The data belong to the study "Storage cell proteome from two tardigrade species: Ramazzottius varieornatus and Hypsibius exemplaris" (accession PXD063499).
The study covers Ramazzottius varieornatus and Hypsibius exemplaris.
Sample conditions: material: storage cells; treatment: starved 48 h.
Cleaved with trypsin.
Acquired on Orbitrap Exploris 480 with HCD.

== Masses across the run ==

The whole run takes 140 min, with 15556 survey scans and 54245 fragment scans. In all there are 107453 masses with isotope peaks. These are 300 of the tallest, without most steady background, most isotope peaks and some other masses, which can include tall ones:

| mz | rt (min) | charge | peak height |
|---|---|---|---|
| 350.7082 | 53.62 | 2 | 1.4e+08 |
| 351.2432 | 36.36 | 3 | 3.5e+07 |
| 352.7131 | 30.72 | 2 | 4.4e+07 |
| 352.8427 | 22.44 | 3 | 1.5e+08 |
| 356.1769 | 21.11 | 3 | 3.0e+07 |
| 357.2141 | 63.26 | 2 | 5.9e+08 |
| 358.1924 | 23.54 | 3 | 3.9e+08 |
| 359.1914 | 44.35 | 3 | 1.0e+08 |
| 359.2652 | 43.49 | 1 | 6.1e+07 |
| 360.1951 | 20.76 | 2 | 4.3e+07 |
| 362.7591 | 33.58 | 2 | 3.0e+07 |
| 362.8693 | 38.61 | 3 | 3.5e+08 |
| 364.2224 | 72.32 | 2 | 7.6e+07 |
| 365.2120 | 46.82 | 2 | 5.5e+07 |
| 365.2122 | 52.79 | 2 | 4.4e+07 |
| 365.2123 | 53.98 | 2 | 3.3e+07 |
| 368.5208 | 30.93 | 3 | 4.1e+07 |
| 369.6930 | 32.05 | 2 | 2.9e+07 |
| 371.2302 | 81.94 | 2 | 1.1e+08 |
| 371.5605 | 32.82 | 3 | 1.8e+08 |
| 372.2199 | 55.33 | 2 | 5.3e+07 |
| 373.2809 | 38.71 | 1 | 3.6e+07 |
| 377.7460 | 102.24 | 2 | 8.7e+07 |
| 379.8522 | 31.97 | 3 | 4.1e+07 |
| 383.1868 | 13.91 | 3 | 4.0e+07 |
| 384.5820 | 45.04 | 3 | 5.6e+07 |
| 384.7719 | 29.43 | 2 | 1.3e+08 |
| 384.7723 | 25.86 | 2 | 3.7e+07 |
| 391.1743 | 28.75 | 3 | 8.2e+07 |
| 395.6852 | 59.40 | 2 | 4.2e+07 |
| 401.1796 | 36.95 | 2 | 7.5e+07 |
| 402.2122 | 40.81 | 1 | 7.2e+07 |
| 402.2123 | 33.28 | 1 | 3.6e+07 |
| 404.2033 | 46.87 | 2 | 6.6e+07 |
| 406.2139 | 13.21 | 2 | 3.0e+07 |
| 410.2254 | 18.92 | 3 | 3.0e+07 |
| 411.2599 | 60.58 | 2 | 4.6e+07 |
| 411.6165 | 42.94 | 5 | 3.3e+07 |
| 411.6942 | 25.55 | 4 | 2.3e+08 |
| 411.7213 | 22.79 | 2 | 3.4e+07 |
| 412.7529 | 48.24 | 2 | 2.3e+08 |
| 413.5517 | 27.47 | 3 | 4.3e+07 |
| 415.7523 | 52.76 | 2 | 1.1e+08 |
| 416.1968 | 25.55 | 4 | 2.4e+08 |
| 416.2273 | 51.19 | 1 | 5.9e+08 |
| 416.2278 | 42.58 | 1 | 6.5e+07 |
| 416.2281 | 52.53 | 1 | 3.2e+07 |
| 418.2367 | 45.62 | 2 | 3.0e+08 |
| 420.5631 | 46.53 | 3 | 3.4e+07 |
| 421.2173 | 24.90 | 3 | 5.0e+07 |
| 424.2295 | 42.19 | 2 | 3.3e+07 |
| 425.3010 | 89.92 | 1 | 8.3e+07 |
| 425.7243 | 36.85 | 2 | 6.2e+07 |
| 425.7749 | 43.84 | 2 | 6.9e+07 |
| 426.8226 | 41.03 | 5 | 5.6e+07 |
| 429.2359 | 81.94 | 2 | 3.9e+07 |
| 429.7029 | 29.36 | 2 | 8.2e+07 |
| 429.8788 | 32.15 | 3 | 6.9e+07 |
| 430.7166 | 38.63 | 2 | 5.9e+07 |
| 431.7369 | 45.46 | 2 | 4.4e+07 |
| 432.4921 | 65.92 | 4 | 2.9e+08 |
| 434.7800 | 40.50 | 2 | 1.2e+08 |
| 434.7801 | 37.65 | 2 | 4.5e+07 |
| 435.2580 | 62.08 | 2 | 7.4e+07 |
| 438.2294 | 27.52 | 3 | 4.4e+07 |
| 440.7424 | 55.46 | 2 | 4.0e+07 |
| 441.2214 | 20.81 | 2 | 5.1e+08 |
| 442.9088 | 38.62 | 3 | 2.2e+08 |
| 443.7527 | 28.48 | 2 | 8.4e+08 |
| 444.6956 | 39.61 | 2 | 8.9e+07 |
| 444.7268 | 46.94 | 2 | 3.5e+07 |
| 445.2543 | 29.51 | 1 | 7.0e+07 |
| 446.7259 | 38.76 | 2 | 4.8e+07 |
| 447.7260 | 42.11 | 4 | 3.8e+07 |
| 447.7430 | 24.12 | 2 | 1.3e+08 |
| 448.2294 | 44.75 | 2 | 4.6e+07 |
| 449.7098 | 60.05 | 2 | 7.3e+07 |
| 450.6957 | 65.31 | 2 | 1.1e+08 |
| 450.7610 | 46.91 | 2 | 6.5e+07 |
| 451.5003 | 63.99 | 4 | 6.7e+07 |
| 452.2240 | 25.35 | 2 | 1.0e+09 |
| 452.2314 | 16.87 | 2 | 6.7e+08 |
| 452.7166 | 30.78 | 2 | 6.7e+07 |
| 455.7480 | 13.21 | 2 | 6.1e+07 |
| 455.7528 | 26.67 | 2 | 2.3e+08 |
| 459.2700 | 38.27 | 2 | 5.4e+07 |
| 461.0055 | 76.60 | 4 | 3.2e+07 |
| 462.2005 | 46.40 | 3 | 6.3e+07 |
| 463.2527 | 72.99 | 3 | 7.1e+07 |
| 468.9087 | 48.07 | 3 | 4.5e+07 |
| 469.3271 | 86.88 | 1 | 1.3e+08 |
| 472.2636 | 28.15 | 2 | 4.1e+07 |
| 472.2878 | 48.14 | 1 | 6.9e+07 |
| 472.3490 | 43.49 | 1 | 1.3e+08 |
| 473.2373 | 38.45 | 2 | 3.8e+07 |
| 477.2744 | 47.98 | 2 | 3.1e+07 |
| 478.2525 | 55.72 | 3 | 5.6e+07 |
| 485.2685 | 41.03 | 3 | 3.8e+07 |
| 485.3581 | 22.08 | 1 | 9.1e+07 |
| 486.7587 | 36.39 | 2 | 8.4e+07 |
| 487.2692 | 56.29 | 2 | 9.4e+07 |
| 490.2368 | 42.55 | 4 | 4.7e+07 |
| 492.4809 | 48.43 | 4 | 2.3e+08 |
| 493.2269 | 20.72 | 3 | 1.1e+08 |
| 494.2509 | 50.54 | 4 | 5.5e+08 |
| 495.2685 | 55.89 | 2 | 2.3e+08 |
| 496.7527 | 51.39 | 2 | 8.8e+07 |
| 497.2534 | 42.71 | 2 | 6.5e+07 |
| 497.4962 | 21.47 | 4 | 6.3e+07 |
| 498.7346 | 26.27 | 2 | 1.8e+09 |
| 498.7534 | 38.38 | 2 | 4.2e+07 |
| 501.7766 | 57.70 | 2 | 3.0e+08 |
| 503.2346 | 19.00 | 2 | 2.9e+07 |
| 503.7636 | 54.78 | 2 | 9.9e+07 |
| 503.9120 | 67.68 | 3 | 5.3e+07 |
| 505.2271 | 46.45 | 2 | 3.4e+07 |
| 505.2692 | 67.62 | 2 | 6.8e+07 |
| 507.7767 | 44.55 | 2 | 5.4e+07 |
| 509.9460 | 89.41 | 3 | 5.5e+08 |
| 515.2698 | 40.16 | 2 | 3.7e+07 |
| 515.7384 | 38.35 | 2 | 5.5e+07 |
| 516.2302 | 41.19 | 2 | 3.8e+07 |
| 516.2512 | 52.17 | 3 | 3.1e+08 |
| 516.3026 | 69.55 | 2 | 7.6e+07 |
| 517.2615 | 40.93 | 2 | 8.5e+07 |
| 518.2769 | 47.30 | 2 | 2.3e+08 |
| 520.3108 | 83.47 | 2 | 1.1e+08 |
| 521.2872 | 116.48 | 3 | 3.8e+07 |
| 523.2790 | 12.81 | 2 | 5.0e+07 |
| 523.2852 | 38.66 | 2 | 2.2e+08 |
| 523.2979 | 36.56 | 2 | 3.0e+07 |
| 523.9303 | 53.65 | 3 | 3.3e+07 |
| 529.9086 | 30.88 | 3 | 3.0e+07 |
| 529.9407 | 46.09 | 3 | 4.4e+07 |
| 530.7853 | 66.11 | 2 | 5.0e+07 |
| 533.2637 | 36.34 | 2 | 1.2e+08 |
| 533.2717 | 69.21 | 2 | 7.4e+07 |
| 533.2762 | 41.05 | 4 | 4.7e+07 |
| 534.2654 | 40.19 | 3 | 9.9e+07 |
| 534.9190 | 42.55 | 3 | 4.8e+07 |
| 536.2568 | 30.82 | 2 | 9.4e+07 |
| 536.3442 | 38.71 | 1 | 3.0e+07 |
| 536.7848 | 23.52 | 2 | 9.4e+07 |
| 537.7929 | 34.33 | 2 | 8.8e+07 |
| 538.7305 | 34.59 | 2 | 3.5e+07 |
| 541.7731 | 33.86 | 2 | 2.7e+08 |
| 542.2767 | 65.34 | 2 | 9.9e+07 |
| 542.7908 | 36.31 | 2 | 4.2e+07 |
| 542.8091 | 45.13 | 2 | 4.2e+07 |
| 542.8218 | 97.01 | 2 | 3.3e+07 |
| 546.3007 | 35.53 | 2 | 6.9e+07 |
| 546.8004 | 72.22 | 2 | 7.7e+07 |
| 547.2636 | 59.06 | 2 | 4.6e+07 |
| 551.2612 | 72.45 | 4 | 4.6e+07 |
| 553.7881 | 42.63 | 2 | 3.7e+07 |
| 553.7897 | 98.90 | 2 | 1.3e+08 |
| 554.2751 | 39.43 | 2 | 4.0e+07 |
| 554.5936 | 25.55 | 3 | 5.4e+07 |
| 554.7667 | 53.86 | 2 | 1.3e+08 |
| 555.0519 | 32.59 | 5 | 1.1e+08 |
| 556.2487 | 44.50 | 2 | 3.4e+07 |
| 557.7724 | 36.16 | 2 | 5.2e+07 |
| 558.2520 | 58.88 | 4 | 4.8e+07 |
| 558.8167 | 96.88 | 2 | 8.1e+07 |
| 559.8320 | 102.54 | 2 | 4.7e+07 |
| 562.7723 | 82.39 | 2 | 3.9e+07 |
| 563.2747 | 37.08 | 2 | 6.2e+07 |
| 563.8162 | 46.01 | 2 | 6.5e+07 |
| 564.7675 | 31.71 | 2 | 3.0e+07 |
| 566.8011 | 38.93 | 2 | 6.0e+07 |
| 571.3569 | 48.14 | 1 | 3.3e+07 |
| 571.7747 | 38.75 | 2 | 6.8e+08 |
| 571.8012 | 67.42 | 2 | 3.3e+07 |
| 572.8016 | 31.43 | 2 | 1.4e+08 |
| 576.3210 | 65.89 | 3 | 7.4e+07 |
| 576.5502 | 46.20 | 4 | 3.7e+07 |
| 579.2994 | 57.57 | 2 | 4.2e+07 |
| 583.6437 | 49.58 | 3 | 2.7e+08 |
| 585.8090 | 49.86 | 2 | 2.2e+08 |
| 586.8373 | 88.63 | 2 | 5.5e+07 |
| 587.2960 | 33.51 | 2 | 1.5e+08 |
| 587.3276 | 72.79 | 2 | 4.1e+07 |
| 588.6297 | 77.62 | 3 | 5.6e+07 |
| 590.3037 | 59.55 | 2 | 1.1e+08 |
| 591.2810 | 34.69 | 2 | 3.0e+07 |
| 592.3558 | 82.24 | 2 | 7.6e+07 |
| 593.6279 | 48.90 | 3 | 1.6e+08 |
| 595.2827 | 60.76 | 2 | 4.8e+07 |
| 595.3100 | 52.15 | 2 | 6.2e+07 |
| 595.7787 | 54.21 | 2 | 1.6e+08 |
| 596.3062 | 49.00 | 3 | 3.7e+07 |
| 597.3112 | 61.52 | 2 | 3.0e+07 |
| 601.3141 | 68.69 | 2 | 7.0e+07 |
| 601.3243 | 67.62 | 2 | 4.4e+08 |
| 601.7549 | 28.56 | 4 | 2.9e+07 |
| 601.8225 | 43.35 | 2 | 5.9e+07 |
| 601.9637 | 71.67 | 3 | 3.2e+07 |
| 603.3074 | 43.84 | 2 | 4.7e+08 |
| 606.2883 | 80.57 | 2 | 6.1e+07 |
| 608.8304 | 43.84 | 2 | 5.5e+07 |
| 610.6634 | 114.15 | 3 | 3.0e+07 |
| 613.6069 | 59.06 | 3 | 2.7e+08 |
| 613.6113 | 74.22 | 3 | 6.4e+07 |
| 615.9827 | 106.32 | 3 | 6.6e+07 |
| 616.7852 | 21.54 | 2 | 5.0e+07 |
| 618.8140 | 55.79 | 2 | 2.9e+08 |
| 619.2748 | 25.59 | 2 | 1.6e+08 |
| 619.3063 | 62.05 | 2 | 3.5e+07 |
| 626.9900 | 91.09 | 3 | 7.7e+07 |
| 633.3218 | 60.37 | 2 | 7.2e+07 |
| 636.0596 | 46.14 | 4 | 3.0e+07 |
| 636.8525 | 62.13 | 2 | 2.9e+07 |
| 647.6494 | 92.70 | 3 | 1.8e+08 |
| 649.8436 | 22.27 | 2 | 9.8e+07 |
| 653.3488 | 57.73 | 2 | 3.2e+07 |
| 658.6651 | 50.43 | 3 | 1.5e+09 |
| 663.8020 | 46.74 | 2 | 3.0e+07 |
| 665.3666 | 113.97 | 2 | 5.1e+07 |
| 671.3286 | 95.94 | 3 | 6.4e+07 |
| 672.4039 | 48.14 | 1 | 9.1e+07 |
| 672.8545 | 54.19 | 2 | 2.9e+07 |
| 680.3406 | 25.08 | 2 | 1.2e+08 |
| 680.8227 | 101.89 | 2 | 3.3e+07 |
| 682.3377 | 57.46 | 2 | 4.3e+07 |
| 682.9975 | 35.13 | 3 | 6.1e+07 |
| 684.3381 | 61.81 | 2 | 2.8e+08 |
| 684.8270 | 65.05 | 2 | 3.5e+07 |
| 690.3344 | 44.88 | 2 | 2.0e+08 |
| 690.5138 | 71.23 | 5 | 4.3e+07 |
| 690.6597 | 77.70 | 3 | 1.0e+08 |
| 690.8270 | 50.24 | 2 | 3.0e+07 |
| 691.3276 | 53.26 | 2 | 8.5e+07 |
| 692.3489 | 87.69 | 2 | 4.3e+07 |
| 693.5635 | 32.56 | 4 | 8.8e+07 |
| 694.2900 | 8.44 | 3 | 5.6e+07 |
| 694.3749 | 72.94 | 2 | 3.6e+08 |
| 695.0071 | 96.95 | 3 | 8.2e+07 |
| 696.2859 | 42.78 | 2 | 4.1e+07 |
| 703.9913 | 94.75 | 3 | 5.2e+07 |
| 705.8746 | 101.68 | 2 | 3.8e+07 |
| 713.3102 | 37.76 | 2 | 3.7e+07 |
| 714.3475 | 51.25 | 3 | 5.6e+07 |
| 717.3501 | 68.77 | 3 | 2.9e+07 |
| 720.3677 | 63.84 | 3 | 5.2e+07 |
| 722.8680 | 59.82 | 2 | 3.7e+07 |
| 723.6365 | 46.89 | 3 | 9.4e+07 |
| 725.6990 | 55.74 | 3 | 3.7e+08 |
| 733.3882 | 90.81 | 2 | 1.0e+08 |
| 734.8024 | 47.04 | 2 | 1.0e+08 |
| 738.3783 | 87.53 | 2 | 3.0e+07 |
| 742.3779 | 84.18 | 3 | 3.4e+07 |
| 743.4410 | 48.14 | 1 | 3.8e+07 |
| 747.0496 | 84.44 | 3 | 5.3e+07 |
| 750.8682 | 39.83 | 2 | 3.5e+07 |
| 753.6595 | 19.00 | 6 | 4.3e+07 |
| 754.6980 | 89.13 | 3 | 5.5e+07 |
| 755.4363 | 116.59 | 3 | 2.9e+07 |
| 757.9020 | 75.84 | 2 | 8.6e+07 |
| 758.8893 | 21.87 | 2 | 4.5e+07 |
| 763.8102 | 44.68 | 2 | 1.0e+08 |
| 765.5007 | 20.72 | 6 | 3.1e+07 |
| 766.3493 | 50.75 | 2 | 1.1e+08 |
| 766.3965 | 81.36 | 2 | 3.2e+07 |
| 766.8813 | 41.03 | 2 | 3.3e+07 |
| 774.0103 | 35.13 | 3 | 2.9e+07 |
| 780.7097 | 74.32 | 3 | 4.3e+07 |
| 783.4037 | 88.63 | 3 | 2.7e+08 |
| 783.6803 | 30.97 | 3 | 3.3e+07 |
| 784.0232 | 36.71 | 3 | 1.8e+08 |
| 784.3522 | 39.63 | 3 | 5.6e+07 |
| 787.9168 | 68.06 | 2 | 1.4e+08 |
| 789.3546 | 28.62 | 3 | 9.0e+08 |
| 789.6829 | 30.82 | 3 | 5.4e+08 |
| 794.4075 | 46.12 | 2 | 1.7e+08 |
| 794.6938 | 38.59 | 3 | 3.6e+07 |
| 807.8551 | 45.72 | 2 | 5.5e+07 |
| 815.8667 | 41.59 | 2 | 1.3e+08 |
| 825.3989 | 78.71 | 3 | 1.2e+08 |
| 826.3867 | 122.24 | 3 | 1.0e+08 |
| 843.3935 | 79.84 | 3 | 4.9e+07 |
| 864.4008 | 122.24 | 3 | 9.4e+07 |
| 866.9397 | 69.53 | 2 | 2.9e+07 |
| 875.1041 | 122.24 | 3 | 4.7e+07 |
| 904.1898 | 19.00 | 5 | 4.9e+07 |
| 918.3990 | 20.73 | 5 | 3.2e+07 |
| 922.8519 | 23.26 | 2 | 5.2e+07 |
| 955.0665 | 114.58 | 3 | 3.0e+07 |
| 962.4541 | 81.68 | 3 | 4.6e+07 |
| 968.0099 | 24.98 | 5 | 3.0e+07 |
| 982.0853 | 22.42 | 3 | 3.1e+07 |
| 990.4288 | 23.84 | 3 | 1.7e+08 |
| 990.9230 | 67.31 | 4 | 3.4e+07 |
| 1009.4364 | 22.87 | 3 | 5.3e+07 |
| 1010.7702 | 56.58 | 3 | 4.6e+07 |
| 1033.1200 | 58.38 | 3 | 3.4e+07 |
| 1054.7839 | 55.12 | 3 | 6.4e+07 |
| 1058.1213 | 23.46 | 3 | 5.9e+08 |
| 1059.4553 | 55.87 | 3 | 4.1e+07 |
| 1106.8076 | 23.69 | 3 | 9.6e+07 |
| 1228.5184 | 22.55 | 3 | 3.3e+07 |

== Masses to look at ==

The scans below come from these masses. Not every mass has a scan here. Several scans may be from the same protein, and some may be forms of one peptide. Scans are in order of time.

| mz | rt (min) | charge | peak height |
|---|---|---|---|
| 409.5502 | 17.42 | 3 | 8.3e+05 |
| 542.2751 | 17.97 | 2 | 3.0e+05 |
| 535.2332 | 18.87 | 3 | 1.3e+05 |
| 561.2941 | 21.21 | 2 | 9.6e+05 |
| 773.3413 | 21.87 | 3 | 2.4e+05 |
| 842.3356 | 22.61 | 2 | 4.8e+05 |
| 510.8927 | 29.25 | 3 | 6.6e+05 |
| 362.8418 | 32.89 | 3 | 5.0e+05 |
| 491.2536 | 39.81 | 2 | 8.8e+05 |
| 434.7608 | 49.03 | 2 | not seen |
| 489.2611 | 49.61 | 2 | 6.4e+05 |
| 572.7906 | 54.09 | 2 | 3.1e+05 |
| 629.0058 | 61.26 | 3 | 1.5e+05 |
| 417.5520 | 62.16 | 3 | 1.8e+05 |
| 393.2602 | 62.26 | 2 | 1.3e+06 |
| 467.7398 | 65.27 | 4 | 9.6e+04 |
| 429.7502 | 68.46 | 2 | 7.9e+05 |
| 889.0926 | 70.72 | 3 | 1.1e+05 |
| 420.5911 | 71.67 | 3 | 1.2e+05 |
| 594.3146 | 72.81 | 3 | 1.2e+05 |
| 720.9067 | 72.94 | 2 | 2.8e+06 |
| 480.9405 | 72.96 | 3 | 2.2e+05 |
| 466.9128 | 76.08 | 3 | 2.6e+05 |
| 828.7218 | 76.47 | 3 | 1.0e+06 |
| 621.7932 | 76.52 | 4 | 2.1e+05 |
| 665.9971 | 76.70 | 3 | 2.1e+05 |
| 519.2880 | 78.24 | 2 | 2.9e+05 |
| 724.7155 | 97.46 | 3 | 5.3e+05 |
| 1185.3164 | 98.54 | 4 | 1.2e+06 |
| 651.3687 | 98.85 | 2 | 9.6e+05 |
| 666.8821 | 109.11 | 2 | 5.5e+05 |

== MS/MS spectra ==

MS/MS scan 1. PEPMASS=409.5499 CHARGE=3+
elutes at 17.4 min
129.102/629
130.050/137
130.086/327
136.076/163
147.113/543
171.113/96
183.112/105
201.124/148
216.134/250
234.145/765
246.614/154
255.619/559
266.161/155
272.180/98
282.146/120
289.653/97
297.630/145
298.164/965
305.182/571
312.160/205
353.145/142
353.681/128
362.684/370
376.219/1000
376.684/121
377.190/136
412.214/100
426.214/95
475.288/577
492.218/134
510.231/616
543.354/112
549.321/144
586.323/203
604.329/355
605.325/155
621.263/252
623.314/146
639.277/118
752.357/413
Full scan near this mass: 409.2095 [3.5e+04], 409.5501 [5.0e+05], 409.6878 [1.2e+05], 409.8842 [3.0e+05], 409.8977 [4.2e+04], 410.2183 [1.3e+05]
Marked peaks:
mz,ion
129.102,y1-H2O
130.086,y1-NH3
147.113,y1
171.113,internal-VA
216.134,y2-H2O
234.145,y2
246.614,b4-H2O 2+
255.619,b4 2+
266.161,b2
305.182,y3
312.160,b5 2+
376.219,y4
376.684,b6 2+
377.190,b3-H2O
426.214,b7 2+
475.288,y5
492.218,b4-H2O
510.231,b4
586.323,y6-H2O
604.329,y6
623.314,b5
752.357,b6
Putative peptide: HKEDIEVAASK [secure]
Protein: Uncharacterized protein (RvY_03751, A0A1D1UYJ3)

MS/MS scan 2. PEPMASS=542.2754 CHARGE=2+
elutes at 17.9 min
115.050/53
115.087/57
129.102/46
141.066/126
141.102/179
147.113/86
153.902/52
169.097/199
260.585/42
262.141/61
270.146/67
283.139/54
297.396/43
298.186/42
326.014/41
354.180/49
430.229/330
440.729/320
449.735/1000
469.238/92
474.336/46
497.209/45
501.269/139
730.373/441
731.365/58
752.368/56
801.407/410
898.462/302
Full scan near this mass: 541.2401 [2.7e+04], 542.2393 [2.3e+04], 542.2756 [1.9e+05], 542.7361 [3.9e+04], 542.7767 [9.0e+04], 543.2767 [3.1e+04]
Marked peaks:
mz,ion
115.050,b2
129.102,y1-H2O
141.102,internal-AP-CO
147.113,y1
169.097,internal-AP
262.141,y2
270.146,internal-PAT
283.139,b4
354.180,b5
430.229,y4
440.729,y9-H2O 2+
449.735,y9 2+
469.238,internal-PATQA
501.269,y5
730.373,y7
801.407,y8
898.462,y9
Putative peptide: GGAPATQAPADK [secure]
Protein: Uncharacterized protein (RvY_03751, A0A1D1UYJ3)

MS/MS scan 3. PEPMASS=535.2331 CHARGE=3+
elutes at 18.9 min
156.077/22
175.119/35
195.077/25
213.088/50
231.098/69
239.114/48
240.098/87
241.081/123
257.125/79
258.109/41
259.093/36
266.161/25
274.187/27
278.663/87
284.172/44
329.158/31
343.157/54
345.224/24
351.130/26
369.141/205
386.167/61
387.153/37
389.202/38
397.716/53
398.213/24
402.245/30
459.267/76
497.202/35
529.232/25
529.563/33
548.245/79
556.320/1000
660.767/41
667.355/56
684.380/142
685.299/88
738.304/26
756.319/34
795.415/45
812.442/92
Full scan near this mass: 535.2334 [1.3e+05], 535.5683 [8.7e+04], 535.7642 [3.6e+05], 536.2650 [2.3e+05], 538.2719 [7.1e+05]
Marked peaks:
mz,ion
257.125,y4 2+
266.161,y2-H2O
284.172,y2
343.157,b5 2+
529.232,precursor-H2O 3+
529.563,precursor-NH3 3+
548.245,b4
660.767,b10 2+
685.299,b5
Putative peptide: DRFEHYNENDHK [favoured]
Protein: Uncharacterized protein (RvY_03751, A0A1D1UYJ3), if the peptide is right
Another precursor seems to contribute: EEQQPGGAVR (2+, m/z 535.76): y1 175.119, b2 259.093, y2 274.187, y3 345.224, b3 387.153, y4 402.245, y5 459.267, y6 556.320, y7 684.380, y8 812.442

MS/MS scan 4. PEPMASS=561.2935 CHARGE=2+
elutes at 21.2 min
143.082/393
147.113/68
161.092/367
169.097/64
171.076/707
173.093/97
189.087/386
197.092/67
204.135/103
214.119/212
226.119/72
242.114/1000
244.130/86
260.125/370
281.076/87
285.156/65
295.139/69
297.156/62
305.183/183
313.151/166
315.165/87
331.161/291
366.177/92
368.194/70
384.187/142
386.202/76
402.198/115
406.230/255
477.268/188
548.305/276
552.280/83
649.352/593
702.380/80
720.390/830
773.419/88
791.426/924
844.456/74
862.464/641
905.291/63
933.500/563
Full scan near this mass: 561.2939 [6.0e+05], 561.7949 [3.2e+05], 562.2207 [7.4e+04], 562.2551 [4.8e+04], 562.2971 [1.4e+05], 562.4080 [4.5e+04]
Marked peaks:
mz,ion
143.082,internal-AA
147.113,y1
161.092,a2
171.076,b2-H2O
173.093,internal-TA
189.087,b2
204.135,y2
214.119,internal-AAA
226.119,internal-TAA-H2O
242.114,b3-H2O
244.130,internal-TAA
260.125,b3
285.156,internal-AAAA
305.183,y3
313.151,b4-H2O
315.165,internal-TAAA
331.161,b4
384.187,b5-H2O
402.198,b5
406.230,y4
477.268,y5
548.305,y6
649.352,y7
702.380,y8-H2O
720.390,y8
773.419,y9-H2O
791.426,y9
844.456,y10-H2O
862.464,y10
933.500,y11
Putative peptide: STAAAATAATTGK [secure]
Protein: Uncharacterized protein (RvY_03751, A0A1D1UYJ3)

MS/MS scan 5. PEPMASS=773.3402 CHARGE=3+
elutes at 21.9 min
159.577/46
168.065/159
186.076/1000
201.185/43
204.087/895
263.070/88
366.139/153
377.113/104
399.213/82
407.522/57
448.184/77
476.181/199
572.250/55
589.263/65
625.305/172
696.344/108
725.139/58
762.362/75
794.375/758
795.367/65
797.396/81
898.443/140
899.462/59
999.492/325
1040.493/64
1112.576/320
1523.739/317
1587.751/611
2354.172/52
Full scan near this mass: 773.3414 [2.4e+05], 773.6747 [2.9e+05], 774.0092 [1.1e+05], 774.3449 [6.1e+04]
Marked peaks:
mz,ion
168.065,HexNAc-2H2O
186.076,HexNAc-H2O
204.087,HexNAc
263.070,b2
366.139,HexHexNAc
377.113,b3
399.213,y3
448.184,a4
476.181,b4
572.250,b5-NH3
589.263,b5
625.305,y5
696.344,y6
794.375,Y0 2+
797.396,y7
898.443,y8
999.492,y9
1112.576,y10
1587.751,Y0
Putative peptide: M(ox)DNVITTTAPEHSR with O-linked sugar of composition HexNAc2Hex2 (+730.264 Da) (unlocalised) [probable]
Protein: Uncharacterized protein (RvY_09433, A0A1D1V995)

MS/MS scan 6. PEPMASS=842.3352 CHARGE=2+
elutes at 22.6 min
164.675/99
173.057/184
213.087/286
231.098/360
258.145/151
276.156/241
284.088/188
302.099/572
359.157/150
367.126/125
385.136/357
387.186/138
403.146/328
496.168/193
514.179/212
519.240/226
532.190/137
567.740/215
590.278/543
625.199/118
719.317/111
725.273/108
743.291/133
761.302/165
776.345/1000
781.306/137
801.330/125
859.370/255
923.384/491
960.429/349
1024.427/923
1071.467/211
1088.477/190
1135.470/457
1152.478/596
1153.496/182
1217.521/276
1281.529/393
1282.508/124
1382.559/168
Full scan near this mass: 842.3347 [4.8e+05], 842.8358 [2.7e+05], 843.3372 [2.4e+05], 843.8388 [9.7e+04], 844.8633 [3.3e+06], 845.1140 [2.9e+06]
Marked peaks:
mz,ion
173.057,b2
213.087,internal-ET-H2O
231.098,internal-ET
258.145,y2-H2O
276.156,y2
284.088,b3-H2O
302.099,b3
359.157,internal-TEQ
385.136,b4-H2O
387.186,y3-H2O
403.146,b4
514.179,b5-H2O
519.240,y4
532.190,b5
567.740,y10-H2O 2+
590.278,y5
719.317,y6
743.291,b7-H2O
761.302,b7
776.345,y7
923.384,y8
960.429,y9-CH4SO
1024.427,y9
1135.470,y10-NH3
1152.478,y10
1281.529,y11
1382.559,y12
Putative peptide: DGETEQTM(ox)GEANEEK [secure]
Protein: Nucleosome assembly protein (RvY_09952-1, A0A1D1VK46)

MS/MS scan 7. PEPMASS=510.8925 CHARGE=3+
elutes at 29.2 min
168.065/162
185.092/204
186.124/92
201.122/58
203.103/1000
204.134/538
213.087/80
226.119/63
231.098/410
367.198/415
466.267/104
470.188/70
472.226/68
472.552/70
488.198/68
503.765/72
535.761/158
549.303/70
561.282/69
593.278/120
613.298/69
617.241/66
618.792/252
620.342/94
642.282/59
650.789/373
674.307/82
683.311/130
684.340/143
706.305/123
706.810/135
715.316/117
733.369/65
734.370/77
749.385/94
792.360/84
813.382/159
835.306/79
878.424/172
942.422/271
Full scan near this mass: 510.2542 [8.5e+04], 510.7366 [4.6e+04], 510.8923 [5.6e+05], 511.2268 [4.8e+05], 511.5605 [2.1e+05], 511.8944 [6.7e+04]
Marked peaks:
mz,ion
186.124,y2-H2O
203.103,a2
204.134,y2
213.087,b2-H2O
231.098,b2
367.198,y3
466.267,y4
488.198,internal-EDDK
503.765,y9-CH4SO 2+
535.761,y9 2+
549.303,y5-CH4SO
561.282,y10-CH4SO 2+
593.278,y10 2+
613.298,y5
618.792,y11-CH4SO 2+
620.342,y6-CH4SO
642.282,y11-NH3 2+
650.789,y11 2+
683.311,y12-CH4SO 2+
684.340,y6
706.305,y12-H2O 2+
706.810,y12-H2O 2+ isotope
715.316,y12 2+
749.385,y7-CH4SO
813.382,y7
878.424,y8-CH4SO
942.422,y8
Putative peptide: TEDDKEEAM(ox)VYGK [secure]
Protein: Uncharacterized protein (RvY_09433, A0A1D1V995)

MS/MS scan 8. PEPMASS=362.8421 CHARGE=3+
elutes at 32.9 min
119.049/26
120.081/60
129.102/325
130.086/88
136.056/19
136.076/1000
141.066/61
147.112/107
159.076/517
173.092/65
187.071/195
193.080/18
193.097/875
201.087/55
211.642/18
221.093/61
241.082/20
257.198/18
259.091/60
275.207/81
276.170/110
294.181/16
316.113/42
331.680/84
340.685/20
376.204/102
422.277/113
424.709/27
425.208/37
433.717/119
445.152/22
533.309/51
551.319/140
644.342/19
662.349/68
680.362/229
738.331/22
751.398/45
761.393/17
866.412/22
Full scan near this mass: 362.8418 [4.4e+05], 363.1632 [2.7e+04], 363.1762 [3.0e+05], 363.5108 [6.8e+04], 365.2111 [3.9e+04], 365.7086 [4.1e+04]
Marked peaks:
mz,ion
120.081,F immonium
129.102,y1-H2O
130.086,y1-NH3
136.076,Y immonium
147.112,y1
159.076,internal-DA-CO
173.092,internal-AE-CO
187.071,internal-DA
193.097,a2
201.087,internal-AE
211.642,y3 2+
221.093,b2
241.082,internal-EE-H2O
257.198,y2-H2O
259.091,internal-EE
275.207,y2
276.170,internal-FK
316.113,internal-DAE
331.680,y5-H2O 2+
340.685,y5 2+
376.204,y6 2+
422.277,y3
424.709,y7-H2O 2+
425.208,y7-NH3 2+
433.717,y7 2+
533.309,y4-H2O
551.319,y4
662.349,y5-H2O
680.362,y5
751.398,y6
Putative peptide: GYDAEEFKK [secure]
Protein: Uncharacterized protein (RvY_03751, A0A1D1UYJ3)

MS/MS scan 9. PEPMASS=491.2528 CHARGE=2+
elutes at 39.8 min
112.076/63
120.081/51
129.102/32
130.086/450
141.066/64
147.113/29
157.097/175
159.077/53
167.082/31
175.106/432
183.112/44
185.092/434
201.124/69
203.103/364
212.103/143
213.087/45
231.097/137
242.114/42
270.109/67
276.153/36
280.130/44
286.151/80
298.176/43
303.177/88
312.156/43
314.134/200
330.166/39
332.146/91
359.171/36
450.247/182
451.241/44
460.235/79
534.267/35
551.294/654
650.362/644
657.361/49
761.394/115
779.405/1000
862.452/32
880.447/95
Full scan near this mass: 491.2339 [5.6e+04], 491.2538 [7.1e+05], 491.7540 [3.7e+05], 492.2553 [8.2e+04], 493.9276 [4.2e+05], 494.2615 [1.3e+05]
Marked peaks:
mz,ion
120.081,F immonium
175.106,a2
183.112,internal-VT-H2O
185.092,b2-H2O
201.124,internal-VT
203.103,b2
213.087,internal-TE-H2O
231.097,internal-TE
276.153,y4 2+
286.151,y2-NH3
303.177,y2
312.156,internal-TEV-H2O
314.134,b3-H2O
330.166,internal-TEV
332.146,b3
450.247,y3
534.267,y4-NH3
551.294,y4
650.362,y5
761.394,y6-H2O
779.405,y6
880.447,y7
Putative peptide: TTEVTFQR [secure]
Protein: Nucleosome assembly protein (RvY_09952-1, A0A1D1VK46)

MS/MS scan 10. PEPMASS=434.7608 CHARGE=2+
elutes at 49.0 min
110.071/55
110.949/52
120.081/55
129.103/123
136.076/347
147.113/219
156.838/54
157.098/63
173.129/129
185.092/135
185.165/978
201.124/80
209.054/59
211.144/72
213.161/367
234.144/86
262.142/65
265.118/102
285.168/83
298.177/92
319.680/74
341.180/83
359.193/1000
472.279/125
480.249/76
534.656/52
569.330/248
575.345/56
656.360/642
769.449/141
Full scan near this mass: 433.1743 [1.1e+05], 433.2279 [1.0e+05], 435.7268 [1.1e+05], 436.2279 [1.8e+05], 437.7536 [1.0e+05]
Marked peaks:
mz,ion
129.103,y1-H2O
147.113,y1
157.098,internal-SP-CO
173.129,internal-LS-CO
185.092,internal-SP
185.165,a2
201.124,internal-LS
211.144,internal-PL
213.161,b2
262.142,y2
285.168,y5 2+
298.177,internal-LSP
319.680,y6-H2O 2+
341.180,y3-H2O
359.193,y3
472.279,y4
569.330,y5
656.360,y6
769.449,y7
Putative peptide: VLSPLPDK [secure]
Protein: Epoxide hydrolase (RvY_06692-1, A0A1D1V4V8)

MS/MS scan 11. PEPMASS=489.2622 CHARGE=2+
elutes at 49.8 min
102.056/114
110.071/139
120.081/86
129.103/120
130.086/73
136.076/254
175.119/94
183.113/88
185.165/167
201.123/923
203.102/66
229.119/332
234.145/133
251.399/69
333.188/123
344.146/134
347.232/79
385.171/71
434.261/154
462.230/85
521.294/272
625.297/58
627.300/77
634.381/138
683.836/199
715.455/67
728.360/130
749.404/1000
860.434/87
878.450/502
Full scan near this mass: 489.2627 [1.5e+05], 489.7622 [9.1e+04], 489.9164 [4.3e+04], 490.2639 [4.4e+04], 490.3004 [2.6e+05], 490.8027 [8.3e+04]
Marked peaks:
mz,ion
102.056,E immonium
129.103,y1-H2O
130.086,y1-NH3
201.123,a2
229.119,b2
234.145,y2
344.146,b3
347.232,y3
434.261,y4
521.294,y5
634.381,y6
749.404,y7
860.434,y8-H2O
878.450,y8
Putative peptide: VEDLSSLSK [secure]
Protein: Nucleosome assembly protein (RvY_09952-1, A0A1D1VK46)

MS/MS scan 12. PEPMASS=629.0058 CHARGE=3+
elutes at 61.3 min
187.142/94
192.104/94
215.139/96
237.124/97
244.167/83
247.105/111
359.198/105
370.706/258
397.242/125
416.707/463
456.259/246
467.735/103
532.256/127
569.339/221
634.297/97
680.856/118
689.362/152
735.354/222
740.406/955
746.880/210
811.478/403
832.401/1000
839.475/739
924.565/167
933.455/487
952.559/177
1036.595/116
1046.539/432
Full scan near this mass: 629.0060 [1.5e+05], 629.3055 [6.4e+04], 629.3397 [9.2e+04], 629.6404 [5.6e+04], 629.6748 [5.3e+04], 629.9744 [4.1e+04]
Marked peaks:
mz,ion
215.139,internal-IT
370.706,b7 2+
416.707,y7 2+
456.259,b4
569.339,b5
735.354,y6
740.406,b7
811.478,a8
832.401,y7
839.475,b8
924.565,a9
933.455,y8
952.559,b9
1046.539,y9
Putative peptide: RADIINGVITPTEQETK [secure]
Protein: Nucleosome assembly protein (RvY_09952-1, A0A1D1VK46)

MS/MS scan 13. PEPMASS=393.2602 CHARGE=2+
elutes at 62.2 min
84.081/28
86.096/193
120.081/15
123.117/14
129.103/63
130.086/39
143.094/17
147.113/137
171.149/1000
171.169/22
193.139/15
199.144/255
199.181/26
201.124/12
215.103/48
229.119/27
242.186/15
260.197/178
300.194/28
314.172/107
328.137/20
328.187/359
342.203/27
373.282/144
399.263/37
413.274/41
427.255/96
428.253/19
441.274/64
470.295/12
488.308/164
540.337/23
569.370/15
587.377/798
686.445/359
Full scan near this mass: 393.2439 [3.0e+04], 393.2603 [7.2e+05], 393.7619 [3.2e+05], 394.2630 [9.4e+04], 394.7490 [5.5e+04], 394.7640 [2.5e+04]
Marked peaks:
mz,ion
84.081,K-NH3 immonium
86.096,L/I immonium
129.103,y1-H2O
130.086,y1-NH3
147.113,y1
171.149,a2
199.144,b2
201.124,internal-DL-CO
215.103,internal-VD
229.119,internal-DL
242.186,y2-H2O
260.197,y2
314.172,internal-VVD
328.187,internal-VDL
342.203,internal-DLI
373.282,y3
427.255,internal-VVDL
441.274,internal-VDLI
470.295,y4-H2O
488.308,y4
569.370,y5-H2O
587.377,y5
686.445,y6
Putative peptide: VVVDLIK [secure]
Protein: Uncharacterized protein (RvY_09433, A0A1D1V995)

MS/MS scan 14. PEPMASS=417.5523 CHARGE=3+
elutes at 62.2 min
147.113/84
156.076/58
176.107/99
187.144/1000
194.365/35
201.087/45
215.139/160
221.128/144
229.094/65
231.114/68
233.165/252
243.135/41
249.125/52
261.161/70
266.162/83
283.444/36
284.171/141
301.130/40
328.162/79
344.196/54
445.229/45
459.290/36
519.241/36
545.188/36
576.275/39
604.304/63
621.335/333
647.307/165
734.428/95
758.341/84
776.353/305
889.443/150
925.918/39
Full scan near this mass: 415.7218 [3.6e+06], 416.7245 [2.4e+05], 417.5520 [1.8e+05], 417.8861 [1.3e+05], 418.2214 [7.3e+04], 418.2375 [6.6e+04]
Marked peaks:
mz,ion
147.113,y1
233.165,a2
261.161,b2
266.162,y2-H2O
284.171,y2
344.196,b3-H2O
445.229,y7 2+
576.275,y4
647.307,y5
758.341,y6-H2O
776.353,y6
889.443,y7
Putative peptide: LFTLEAEYHK [secure]
Protein: Nucleosome assembly protein (RvY_09952-1, A0A1D1VK46)

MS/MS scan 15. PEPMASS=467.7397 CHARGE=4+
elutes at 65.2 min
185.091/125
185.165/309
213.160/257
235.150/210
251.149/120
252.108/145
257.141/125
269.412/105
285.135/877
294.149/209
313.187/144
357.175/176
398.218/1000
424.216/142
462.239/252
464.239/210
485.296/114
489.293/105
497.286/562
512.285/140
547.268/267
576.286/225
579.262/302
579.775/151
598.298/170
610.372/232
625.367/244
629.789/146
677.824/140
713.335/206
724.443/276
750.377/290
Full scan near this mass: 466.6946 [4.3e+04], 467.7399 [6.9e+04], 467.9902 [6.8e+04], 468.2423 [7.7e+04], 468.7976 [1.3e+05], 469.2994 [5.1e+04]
Marked peaks:
mz,ion
185.165,internal-IV-CO
213.160,internal-IV
251.149,internal-HI
252.108,internal-HN
257.141,a2
285.135,b2
294.149,y2
357.175,y6 2+
398.218,b3
462.239,y4
464.239,y8 2+
497.286,b4
512.285,y5-CH4SO
547.268,y10-CH4SO 2+
576.286,y5
579.262,y10 2+
610.372,b5
629.789,y11 2+
677.824,y12-NH3 2+
713.335,y6
Putative peptide: FHIVLTN(deam)DTLHNPAM(ox)K [probable]
Protein: Uncharacterized protein (RvY_09433, A0A1D1V995)

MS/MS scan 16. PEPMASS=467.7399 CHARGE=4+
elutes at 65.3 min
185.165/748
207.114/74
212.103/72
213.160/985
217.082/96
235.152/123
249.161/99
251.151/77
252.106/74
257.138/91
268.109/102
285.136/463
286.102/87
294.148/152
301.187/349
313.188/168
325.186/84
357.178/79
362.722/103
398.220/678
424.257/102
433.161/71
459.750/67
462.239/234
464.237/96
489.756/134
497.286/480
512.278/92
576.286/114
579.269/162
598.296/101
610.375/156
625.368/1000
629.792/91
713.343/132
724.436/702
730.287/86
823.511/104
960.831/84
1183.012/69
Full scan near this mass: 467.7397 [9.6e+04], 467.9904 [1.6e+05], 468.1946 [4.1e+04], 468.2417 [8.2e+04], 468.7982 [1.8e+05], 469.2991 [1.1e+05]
Same precursor as scan 15 and at about the same time. Shared peaks include that scan's y2, y4, y5, y6, y6 2+, y8 2+, y10 2+ and y11 2+.
Marked peaks:
mz,ion
257.138,a2
285.136,b2
294.148,y2
301.187,y3-CH4SO
357.178,y6 2+
398.220,b3
433.161,internal-TN(deam)DT
462.239,y4
464.237,y8 2+
497.286,b4
576.286,y5
579.269,y10 2+
610.375,b5
629.792,y11 2+
713.343,y6
Putative peptide: FHIVLTN(deam)DTLHNPAM(ox)K [probable]
Protein: Uncharacterized protein (RvY_09433, A0A1D1V995)

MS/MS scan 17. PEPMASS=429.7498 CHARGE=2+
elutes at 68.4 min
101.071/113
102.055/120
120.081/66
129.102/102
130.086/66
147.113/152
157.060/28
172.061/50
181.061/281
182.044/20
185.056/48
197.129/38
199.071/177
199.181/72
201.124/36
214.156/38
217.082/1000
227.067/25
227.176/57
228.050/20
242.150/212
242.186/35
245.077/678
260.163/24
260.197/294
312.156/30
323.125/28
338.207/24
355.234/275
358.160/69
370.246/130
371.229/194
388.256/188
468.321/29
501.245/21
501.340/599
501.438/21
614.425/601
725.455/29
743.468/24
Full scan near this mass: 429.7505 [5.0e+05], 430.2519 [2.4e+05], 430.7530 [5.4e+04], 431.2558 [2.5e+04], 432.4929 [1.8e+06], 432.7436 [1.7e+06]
Marked peaks:
mz,ion
101.071,Q immonium
102.055,E immonium
129.102,y1-H2O
130.086,y1-NH3
147.113,y1
199.181,internal-LL-CO
214.156,internal-LQ-CO
217.082,a2
227.067,b2-H2O
227.176,internal-LL
242.150,internal-LQ
242.186,y2-H2O
245.077,b2
260.197,y2
355.234,internal-LLQ
358.160,b3
370.246,y3-H2O
371.229,y3-NH3
388.256,y3
468.321,internal-LLQL
501.340,y4
614.425,y5
725.455,y6-H2O
743.468,y6
Putative peptide: DELLQLK [secure]
Protein: Uncharacterized protein (RvY_03751, A0A1D1UYJ3)

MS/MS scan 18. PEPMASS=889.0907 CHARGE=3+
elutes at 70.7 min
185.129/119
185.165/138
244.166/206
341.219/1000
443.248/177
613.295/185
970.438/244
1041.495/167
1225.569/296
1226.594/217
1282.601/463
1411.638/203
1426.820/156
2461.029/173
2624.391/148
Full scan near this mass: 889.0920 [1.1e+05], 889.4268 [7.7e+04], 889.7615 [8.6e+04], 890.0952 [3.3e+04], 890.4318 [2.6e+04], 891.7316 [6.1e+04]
Marked peaks:
mz,ion
185.165,a2
244.166,y2
341.219,y3
443.248,b4
613.295,y11 2+
970.438,y8
1041.495,y9
1225.569,y11
1282.601,y12
1411.638,y13
Putative peptide: IVTEVGSPASANQEGPSASSYYEPPK [probable]
Protein: Uncharacterized protein (RvY_09433, A0A1D1V995)

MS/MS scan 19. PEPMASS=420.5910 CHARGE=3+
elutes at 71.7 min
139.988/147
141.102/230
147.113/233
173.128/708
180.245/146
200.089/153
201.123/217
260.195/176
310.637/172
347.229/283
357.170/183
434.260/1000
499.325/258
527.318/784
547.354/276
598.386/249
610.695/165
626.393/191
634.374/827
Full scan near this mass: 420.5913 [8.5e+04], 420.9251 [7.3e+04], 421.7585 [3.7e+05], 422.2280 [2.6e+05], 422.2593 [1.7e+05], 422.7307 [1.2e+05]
Marked peaks:
mz,ion
147.113,y1
173.128,internal-SL-CO
201.123,internal-SL
260.195,y2
347.229,y3
434.260,y4
499.325,a5
527.318,b5
547.354,y5
626.393,b6
634.374,y6
Putative peptide: KIDIGVSLSSIK [secure]
Protein: Uncharacterized protein (RvY_03751, A0A1D1UYJ3)

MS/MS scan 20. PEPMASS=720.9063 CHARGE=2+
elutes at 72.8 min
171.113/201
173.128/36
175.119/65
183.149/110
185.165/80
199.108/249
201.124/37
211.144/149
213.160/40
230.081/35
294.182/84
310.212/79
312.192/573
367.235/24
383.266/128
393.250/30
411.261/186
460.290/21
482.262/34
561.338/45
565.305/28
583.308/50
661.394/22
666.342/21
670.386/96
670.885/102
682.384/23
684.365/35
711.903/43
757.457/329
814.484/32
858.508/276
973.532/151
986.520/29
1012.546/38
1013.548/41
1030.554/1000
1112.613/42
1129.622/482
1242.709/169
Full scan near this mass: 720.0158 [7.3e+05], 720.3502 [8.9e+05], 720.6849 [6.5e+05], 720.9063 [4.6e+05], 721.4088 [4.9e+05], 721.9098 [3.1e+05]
Marked peaks:
mz,ion
171.113,a2
173.128,internal-VT-CO
175.119,y1
183.149,internal-PL-CO
185.165,internal-LV-CO
199.108,b2
201.124,internal-VT
211.144,internal-PL
213.160,internal-LV
294.182,b3-H2O
310.212,internal-PLV
312.192,b3
367.235,internal-PLVG
383.266,a4
393.250,b4-H2O
411.261,b4
460.290,y4
482.262,internal-PLVGD
561.338,y5
583.308,b6
666.342,b7-H2O
670.386,y13 2+
670.885,y13 2+ isotope
684.365,b7
711.903,precursor-H2O 2+
757.457,y7
858.508,y8
973.532,y9
1012.546,y10-H2O
1013.548,y10-H2O isotope
1030.554,y10
1129.622,y11
1242.709,y12
Putative peptide: TPLVGDTPVTATIR [secure]
Protein: SOD_CuZN14 (RvY_10894-1, A0A1D1VGQ4)

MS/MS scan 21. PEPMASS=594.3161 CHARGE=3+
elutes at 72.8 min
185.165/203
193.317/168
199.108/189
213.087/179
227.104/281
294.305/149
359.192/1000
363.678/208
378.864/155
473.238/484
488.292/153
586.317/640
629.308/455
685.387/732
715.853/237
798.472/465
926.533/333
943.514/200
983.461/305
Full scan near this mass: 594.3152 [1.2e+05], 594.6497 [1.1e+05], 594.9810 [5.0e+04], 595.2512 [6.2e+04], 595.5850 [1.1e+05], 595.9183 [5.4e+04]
Marked peaks:
mz,ion
199.108,internal-PE-CO
213.087,internal-PD
227.104,internal-PE
359.192,y3
363.678,b6 2+
473.238,y4
586.317,y5
629.308,b5
685.387,y6
798.472,y7
926.533,y8
983.461,b8
Putative peptide: AKWENPEQLVINPDK [probable]
Protein: Uncharacterized protein (RvY_03751, A0A1D1UYJ3)

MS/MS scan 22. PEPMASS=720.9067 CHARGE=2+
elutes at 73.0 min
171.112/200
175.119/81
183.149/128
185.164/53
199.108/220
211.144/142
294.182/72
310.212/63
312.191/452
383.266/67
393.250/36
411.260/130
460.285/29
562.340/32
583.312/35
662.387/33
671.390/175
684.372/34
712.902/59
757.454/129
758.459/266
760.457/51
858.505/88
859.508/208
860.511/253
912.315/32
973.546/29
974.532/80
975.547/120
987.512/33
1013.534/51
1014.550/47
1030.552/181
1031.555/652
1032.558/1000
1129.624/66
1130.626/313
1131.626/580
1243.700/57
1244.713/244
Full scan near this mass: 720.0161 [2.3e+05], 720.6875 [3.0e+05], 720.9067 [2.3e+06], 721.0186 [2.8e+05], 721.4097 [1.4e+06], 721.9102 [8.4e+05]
Same precursor as scan 20 and at about the same time. The peaks in common include scan 20's b4, b6, y1, y4, y7, y8, y10 and y11.
Marked peaks:
mz,ion
171.112,a2
175.119,y1
199.108,b2
294.182,b3-H2O
310.212,internal-PLV
312.191,b3
383.266,a4
393.250,b4-H2O
411.260,b4
460.285,y4
583.312,b6
757.454,y7
858.505,y8
1013.534,y10-NH3
1030.552,y10
1129.624,y11
Putative peptide: TPLVGDTPVTATIR [secure]
Protein: SOD_CuZN14 (RvY_10894-1, A0A1D1VGQ4)

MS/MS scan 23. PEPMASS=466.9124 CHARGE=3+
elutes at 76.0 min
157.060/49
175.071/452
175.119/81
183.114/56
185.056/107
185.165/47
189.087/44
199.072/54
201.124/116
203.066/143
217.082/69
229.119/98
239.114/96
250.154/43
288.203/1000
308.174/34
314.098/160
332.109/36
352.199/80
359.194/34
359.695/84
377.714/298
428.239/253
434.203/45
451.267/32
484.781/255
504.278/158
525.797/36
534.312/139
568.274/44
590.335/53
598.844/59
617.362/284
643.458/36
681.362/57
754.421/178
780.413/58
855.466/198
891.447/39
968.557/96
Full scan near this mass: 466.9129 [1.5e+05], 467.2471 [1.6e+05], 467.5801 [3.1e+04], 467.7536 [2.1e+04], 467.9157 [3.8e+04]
Marked peaks:
mz,ion
175.071,a2
175.119,y1
185.056,b2-H2O
189.087,internal-SE-CO
199.072,internal-SE-H2O
201.124,internal-EV-CO
203.066,b2
217.082,internal-SE
229.119,internal-EV
239.114,internal-TH
288.203,y2
314.098,b3-H2O
332.109,b3
352.199,internal-LTH
377.714,y6 2+
428.239,y7 2+
451.267,internal-VLTH
484.781,y8 2+
504.278,y4
525.797,y9-NH3 2+
534.312,y9 2+
617.362,y5
754.421,y6
855.466,y7
968.557,y8
Putative peptide: DSEVLTHLTDIR [secure]
Protein: Nucleosome assembly protein (RvY_09952-1, A0A1D1VK46)

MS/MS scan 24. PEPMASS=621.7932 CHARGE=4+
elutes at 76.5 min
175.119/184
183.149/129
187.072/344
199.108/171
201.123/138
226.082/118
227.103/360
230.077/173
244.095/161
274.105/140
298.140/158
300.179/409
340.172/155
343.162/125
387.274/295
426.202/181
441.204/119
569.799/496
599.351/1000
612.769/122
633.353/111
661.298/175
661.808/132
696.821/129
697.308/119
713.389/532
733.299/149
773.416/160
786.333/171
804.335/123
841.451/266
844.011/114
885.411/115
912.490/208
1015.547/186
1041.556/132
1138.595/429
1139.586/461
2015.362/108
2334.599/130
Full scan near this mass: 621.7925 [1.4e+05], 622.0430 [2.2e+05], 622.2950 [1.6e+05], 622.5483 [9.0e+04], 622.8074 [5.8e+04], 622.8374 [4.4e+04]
Marked peaks:
mz,ion
175.119,y1
187.072,b2
199.108,internal-EP-CO
226.082,internal-EN-H2O
227.103,internal-EP
244.095,internal-EN
274.105,b3
298.140,internal-PEA
300.179,y5 2+
343.162,internal-VEN
387.274,y3
426.202,internal-PEAQ
569.799,y10 2+
599.351,y5
713.389,y6
733.299,b8
786.333,b9-H2O
804.335,b9
841.451,y7
912.490,y8
1138.595,y10
Putative peptide: DASSTAAEAAVENEPEAQNPDVIR [probable]
Protein: Uncharacterized protein (RvY_03751, A0A1D1UYJ3)

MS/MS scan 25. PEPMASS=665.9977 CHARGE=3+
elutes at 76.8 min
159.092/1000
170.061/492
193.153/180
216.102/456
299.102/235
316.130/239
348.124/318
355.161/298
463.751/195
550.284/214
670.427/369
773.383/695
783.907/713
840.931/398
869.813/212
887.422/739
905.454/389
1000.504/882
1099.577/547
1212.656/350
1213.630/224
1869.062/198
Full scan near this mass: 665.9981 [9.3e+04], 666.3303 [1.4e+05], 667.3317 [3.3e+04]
Marked peaks:
mz,ion
159.092,W immonium
316.130,b2
355.161,internal-PEQ
550.284,y9 2+
773.383,y6
783.907,y13 2+
840.931,y14 2+
887.422,y7
905.454,y15 2+
1000.504,y8
1099.577,y9
1212.656,y10
Putative peptide: WENPEQLVINPDKEER [secure]
Protein: Uncharacterized protein (RvY_03751, A0A1D1UYJ3)

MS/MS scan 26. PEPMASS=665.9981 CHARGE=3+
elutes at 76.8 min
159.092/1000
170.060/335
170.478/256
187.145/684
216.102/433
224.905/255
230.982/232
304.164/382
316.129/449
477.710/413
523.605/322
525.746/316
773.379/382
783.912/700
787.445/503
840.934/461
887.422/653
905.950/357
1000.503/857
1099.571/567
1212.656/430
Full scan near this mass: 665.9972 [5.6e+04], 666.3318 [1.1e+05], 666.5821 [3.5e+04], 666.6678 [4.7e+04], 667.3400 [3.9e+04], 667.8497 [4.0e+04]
Same precursor as scan 25 and at about the same time. The peaks in common include scan 25's b2, y6, y7, y8, y9, y10, y13 2+ and y14 2+.
Marked peaks:
mz,ion
159.092,W immonium
304.164,y2
316.129,b2
773.379,y6
783.912,y13 2+
840.934,y14 2+
887.422,y7
1000.503,y8
1099.571,y9
1212.656,y10
Putative peptide: WENPEQLVINPDKEER [secure]
Protein: Uncharacterized protein (RvY_03751, A0A1D1UYJ3)

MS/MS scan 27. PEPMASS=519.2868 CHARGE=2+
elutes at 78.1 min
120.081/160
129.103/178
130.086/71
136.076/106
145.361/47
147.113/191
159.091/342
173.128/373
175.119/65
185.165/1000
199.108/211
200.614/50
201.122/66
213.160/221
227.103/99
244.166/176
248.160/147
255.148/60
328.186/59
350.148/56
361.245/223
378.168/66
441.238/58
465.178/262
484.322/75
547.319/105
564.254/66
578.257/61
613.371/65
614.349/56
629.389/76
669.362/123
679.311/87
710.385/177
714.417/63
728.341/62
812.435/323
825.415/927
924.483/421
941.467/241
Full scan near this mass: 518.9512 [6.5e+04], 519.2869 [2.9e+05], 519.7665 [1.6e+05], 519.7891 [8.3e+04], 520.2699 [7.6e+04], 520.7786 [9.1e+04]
Marked peaks:
mz,ion
129.103,y1-H2O
130.086,y1-NH3
136.076,Y immonium
147.113,y1
159.091,W immonium
185.165,a2
213.160,b2
248.160,y2
328.186,b3
350.148,internal-YW
361.245,y3
378.168,internal-VDY
465.178,internal-DYW
547.319,y4
578.257,internal-DYWL
710.385,y5
825.415,y6
924.483,y7
Putative peptide: IVDYWLTK [secure]
Protein: Epoxide hydrolase (RvY_06692-1, A0A1D1V4V8)

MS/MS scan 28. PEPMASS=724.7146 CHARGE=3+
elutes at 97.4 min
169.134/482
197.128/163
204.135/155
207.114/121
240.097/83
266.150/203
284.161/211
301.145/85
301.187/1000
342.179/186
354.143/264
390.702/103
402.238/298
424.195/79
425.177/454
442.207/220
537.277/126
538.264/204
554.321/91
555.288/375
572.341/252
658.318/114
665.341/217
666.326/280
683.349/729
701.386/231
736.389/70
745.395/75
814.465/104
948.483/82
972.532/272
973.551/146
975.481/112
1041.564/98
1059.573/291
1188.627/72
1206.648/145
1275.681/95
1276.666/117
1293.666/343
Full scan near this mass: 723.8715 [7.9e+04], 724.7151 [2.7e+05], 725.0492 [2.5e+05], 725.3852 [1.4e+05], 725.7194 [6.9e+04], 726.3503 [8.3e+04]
Marked peaks:
mz,ion
169.134,internal-PV-CO
197.128,internal-PV
204.135,y2
240.097,b2-NH3
284.161,y3-NH3
301.187,y3
354.143,b3-NH3
402.238,y4
424.195,b4-H2O
425.177,b4-NH3
442.207,b4
537.277,b5-H2O
538.264,b5-NH3
554.321,y6-H2O
555.288,b5
572.341,y6
665.341,b6-H2O
666.326,b6-NH3
683.349,b6
701.386,y7
736.389,y15-H2O 2+
745.395,y15 2+
814.465,y8
948.483,b9-H2O
972.532,y10
1041.564,y11-H2O
1059.573,y11
1188.627,y12-H2O
1206.648,y12
1275.681,y13-H2O
1276.666,y13-NH3
1293.666,y13
Putative peptide: QQNALQPVSFSGTIEGLTPGK [secure]
Protein: SOD_CuZN14 (RvY_10894-1, A0A1D1VGQ4)

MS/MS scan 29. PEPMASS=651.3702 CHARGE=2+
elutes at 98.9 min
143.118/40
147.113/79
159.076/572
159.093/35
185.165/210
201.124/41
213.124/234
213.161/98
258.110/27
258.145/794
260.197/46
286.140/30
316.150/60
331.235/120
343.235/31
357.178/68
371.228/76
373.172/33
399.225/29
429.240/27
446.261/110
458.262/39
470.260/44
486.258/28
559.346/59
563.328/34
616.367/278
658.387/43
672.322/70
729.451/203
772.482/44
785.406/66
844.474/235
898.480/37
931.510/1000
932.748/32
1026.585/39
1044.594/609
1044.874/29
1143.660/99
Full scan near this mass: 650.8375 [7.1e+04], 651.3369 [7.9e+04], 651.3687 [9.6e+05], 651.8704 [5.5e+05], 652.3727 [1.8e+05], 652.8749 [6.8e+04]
Marked peaks:
mz,ion
147.113,y1
159.076,b2
185.165,internal-VL-CO
201.124,internal-LS
213.161,internal-VL
258.145,b3
260.197,y2
286.140,internal-DLG
316.150,internal-LSD
331.235,y3
343.235,a4
357.178,internal-GLDA
371.228,b4
373.172,internal-SDLG
399.225,internal-DLGL
446.261,y4
458.262,b5
559.346,y5
563.328,y11-H2O 2+
616.367,y6
729.451,y7
844.474,y8
931.510,y9
1026.585,y10-H2O
1044.594,y10
1143.660,y11
Putative peptide: SAVLSDLGLDALK [secure]
Protein: Uncharacterized protein (RvY_03751, A0A1D1UYJ3)

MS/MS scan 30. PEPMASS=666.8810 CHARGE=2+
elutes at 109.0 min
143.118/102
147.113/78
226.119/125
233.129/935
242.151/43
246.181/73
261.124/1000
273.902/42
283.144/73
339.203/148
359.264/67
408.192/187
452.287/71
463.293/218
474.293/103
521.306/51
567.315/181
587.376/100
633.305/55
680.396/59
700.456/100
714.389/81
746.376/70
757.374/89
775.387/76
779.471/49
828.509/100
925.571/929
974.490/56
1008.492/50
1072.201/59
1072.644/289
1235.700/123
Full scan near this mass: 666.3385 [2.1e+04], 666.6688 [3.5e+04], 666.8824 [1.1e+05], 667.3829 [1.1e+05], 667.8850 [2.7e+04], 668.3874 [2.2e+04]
Marked peaks:
mz,ion
147.113,y1
226.119,internal-PQ
233.129,a2
242.151,internal-QI
246.181,y2
261.124,b2
339.203,internal-PQI
359.264,y3
408.192,b3
452.287,internal-PQII
463.293,y8 2+
474.293,y4
567.315,internal-PQIID
587.376,y5
633.305,b5
680.396,internal-PQIIDI
700.456,y6
746.376,b6
828.509,y7
925.571,y8
974.490,b8
1072.644,y9
1235.700,y10
Putative peptide: PYFPQIIDIVK [secure]
Protein: Epoxide hydrolase (RvY_06692-1, A0A1D1V4V8)

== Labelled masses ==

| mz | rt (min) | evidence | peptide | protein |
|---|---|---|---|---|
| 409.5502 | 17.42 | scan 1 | HKEDIEVAASK | Uncharacterized protein (A0A1D1UYJ3) |
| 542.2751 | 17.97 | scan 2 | GGAPATQAPADK | Uncharacterized protein (A0A1D1UYJ3) |
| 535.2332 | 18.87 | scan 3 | DRFEHYNENDHK (uncertain) | Uncharacterized protein (A0A1D1UYJ3), if the peptide is right |
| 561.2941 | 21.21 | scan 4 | STAAAATAATTGK | Uncharacterized protein (A0A1D1UYJ3) |
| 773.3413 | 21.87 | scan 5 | M(ox)DNVITTTAPEHSR with O-linked sugar of composition HexNAc2Hex2 (+730.264 Da) (unlocalised) | Uncharacterized protein (A0A1D1V995) |
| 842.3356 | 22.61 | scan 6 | DGETEQTM(ox)GEANEEK | Nucleosome assembly protein (A0A1D1VK46) |
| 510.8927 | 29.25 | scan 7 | TEDDKEEAM(ox)VYGK | Uncharacterized protein (A0A1D1V995) |
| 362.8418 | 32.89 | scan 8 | GYDAEEFKK | Uncharacterized protein (A0A1D1UYJ3) |
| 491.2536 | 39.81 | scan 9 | TTEVTFQR | Nucleosome assembly protein (A0A1D1VK46) |
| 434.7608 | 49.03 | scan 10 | VLSPLPDK | Epoxide hydrolase (A0A1D1V4V8) |
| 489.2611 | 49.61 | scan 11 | VEDLSSLSK | Nucleosome assembly protein (A0A1D1VK46) |
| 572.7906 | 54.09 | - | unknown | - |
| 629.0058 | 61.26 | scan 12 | RADIINGVITPTEQETK | Nucleosome assembly protein (A0A1D1VK46) |
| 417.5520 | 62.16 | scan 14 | LFTLEAEYHK | Nucleosome assembly protein (A0A1D1VK46) |
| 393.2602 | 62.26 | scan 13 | VVVDLIK | Uncharacterized protein (A0A1D1V995) |
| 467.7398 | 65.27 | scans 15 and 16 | FHIVLTN(deam)DTLHNPAM(ox)K | Uncharacterized protein (A0A1D1V995) |
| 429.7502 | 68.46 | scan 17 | DELLQLK | Uncharacterized protein (A0A1D1UYJ3) |
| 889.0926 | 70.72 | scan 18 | IVTEVGSPASANQEGPSASSYYEPPK | Uncharacterized protein (A0A1D1V995) |
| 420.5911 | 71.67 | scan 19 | KIDIGVSLSSIK | Uncharacterized protein (A0A1D1UYJ3) |
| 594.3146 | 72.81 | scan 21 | AKWENPEQLVINPDK | Uncharacterized protein (A0A1D1UYJ3) |
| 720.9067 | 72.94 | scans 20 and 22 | TPLVGDTPVTATIR | SOD_CuZN14 (A0A1D1VGQ4) |
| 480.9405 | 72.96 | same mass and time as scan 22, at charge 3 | TPLVGDTPVTATIR | SOD_CuZN14 (A0A1D1VGQ4) |
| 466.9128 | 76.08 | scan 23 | DSEVLTHLTDIR | Nucleosome assembly protein (A0A1D1VK46) |
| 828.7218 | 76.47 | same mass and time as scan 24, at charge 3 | DASSTAAEAAVENEPEAQNPDVIR | Uncharacterized protein (A0A1D1UYJ3) |
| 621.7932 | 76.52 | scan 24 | DASSTAAEAAVENEPEAQNPDVIR | Uncharacterized protein (A0A1D1UYJ3) |
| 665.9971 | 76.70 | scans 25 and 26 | WENPEQLVINPDKEER | Uncharacterized protein (A0A1D1UYJ3) |
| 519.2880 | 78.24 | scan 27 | IVDYWLTK | Epoxide hydrolase (A0A1D1V4V8) |
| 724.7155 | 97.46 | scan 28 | QQNALQPVSFSGTIEGLTPGK | SOD_CuZN14 (A0A1D1VGQ4) |
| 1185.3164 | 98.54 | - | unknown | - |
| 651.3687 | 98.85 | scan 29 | SAVLSDLGLDALK | Uncharacterized protein (A0A1D1UYJ3) |
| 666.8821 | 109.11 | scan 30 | PYFPQIIDIVK | Epoxide hydrolase (A0A1D1V4V8) |

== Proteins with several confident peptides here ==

- Scans 1, 2, 4, 8, 17, 19, 21, 24, 25, 26 and 29: 10 peptides of Uncharacterized protein (RvY_03751, A0A1D1UYJ3). These scans cover residues 70-82, 92-103, 161-172, 188-196, 200-236, 262-268 and 278-306 of its 342 residues. Scan 3 may belong here too.
- Scans 5, 7, 13, 15, 16 and 18: 5 peptides of Uncharacterized protein (RvY_09433, A0A1D1V995). These scans cover residues 86-101, 239-258, 326-339 and 397-422 of its 575 residues.
- Scans 6, 9, 11, 12, 14 and 23: 6 peptides of Nucleosome assembly protein (RvY_09952-1, A0A1D1VK46). These scans cover residues 72-81, 90-106, 111-125, 149-160, 229-236 and 263-271 of its 381 residues.
- Scans 10, 27 and 30: 3 peptides of Epoxide hydrolase (RvY_06692-1, A0A1D1V4V8). These scans cover residues 44-51, 119-126 and 436-446 of its 479 residues.
- Scans 20, 22 and 28: 2 peptides of SOD_CuZN14 (RvY_10894-1, A0A1D1VGQ4). These scans cover residues 20-33 and 49-69 of its 78 residues.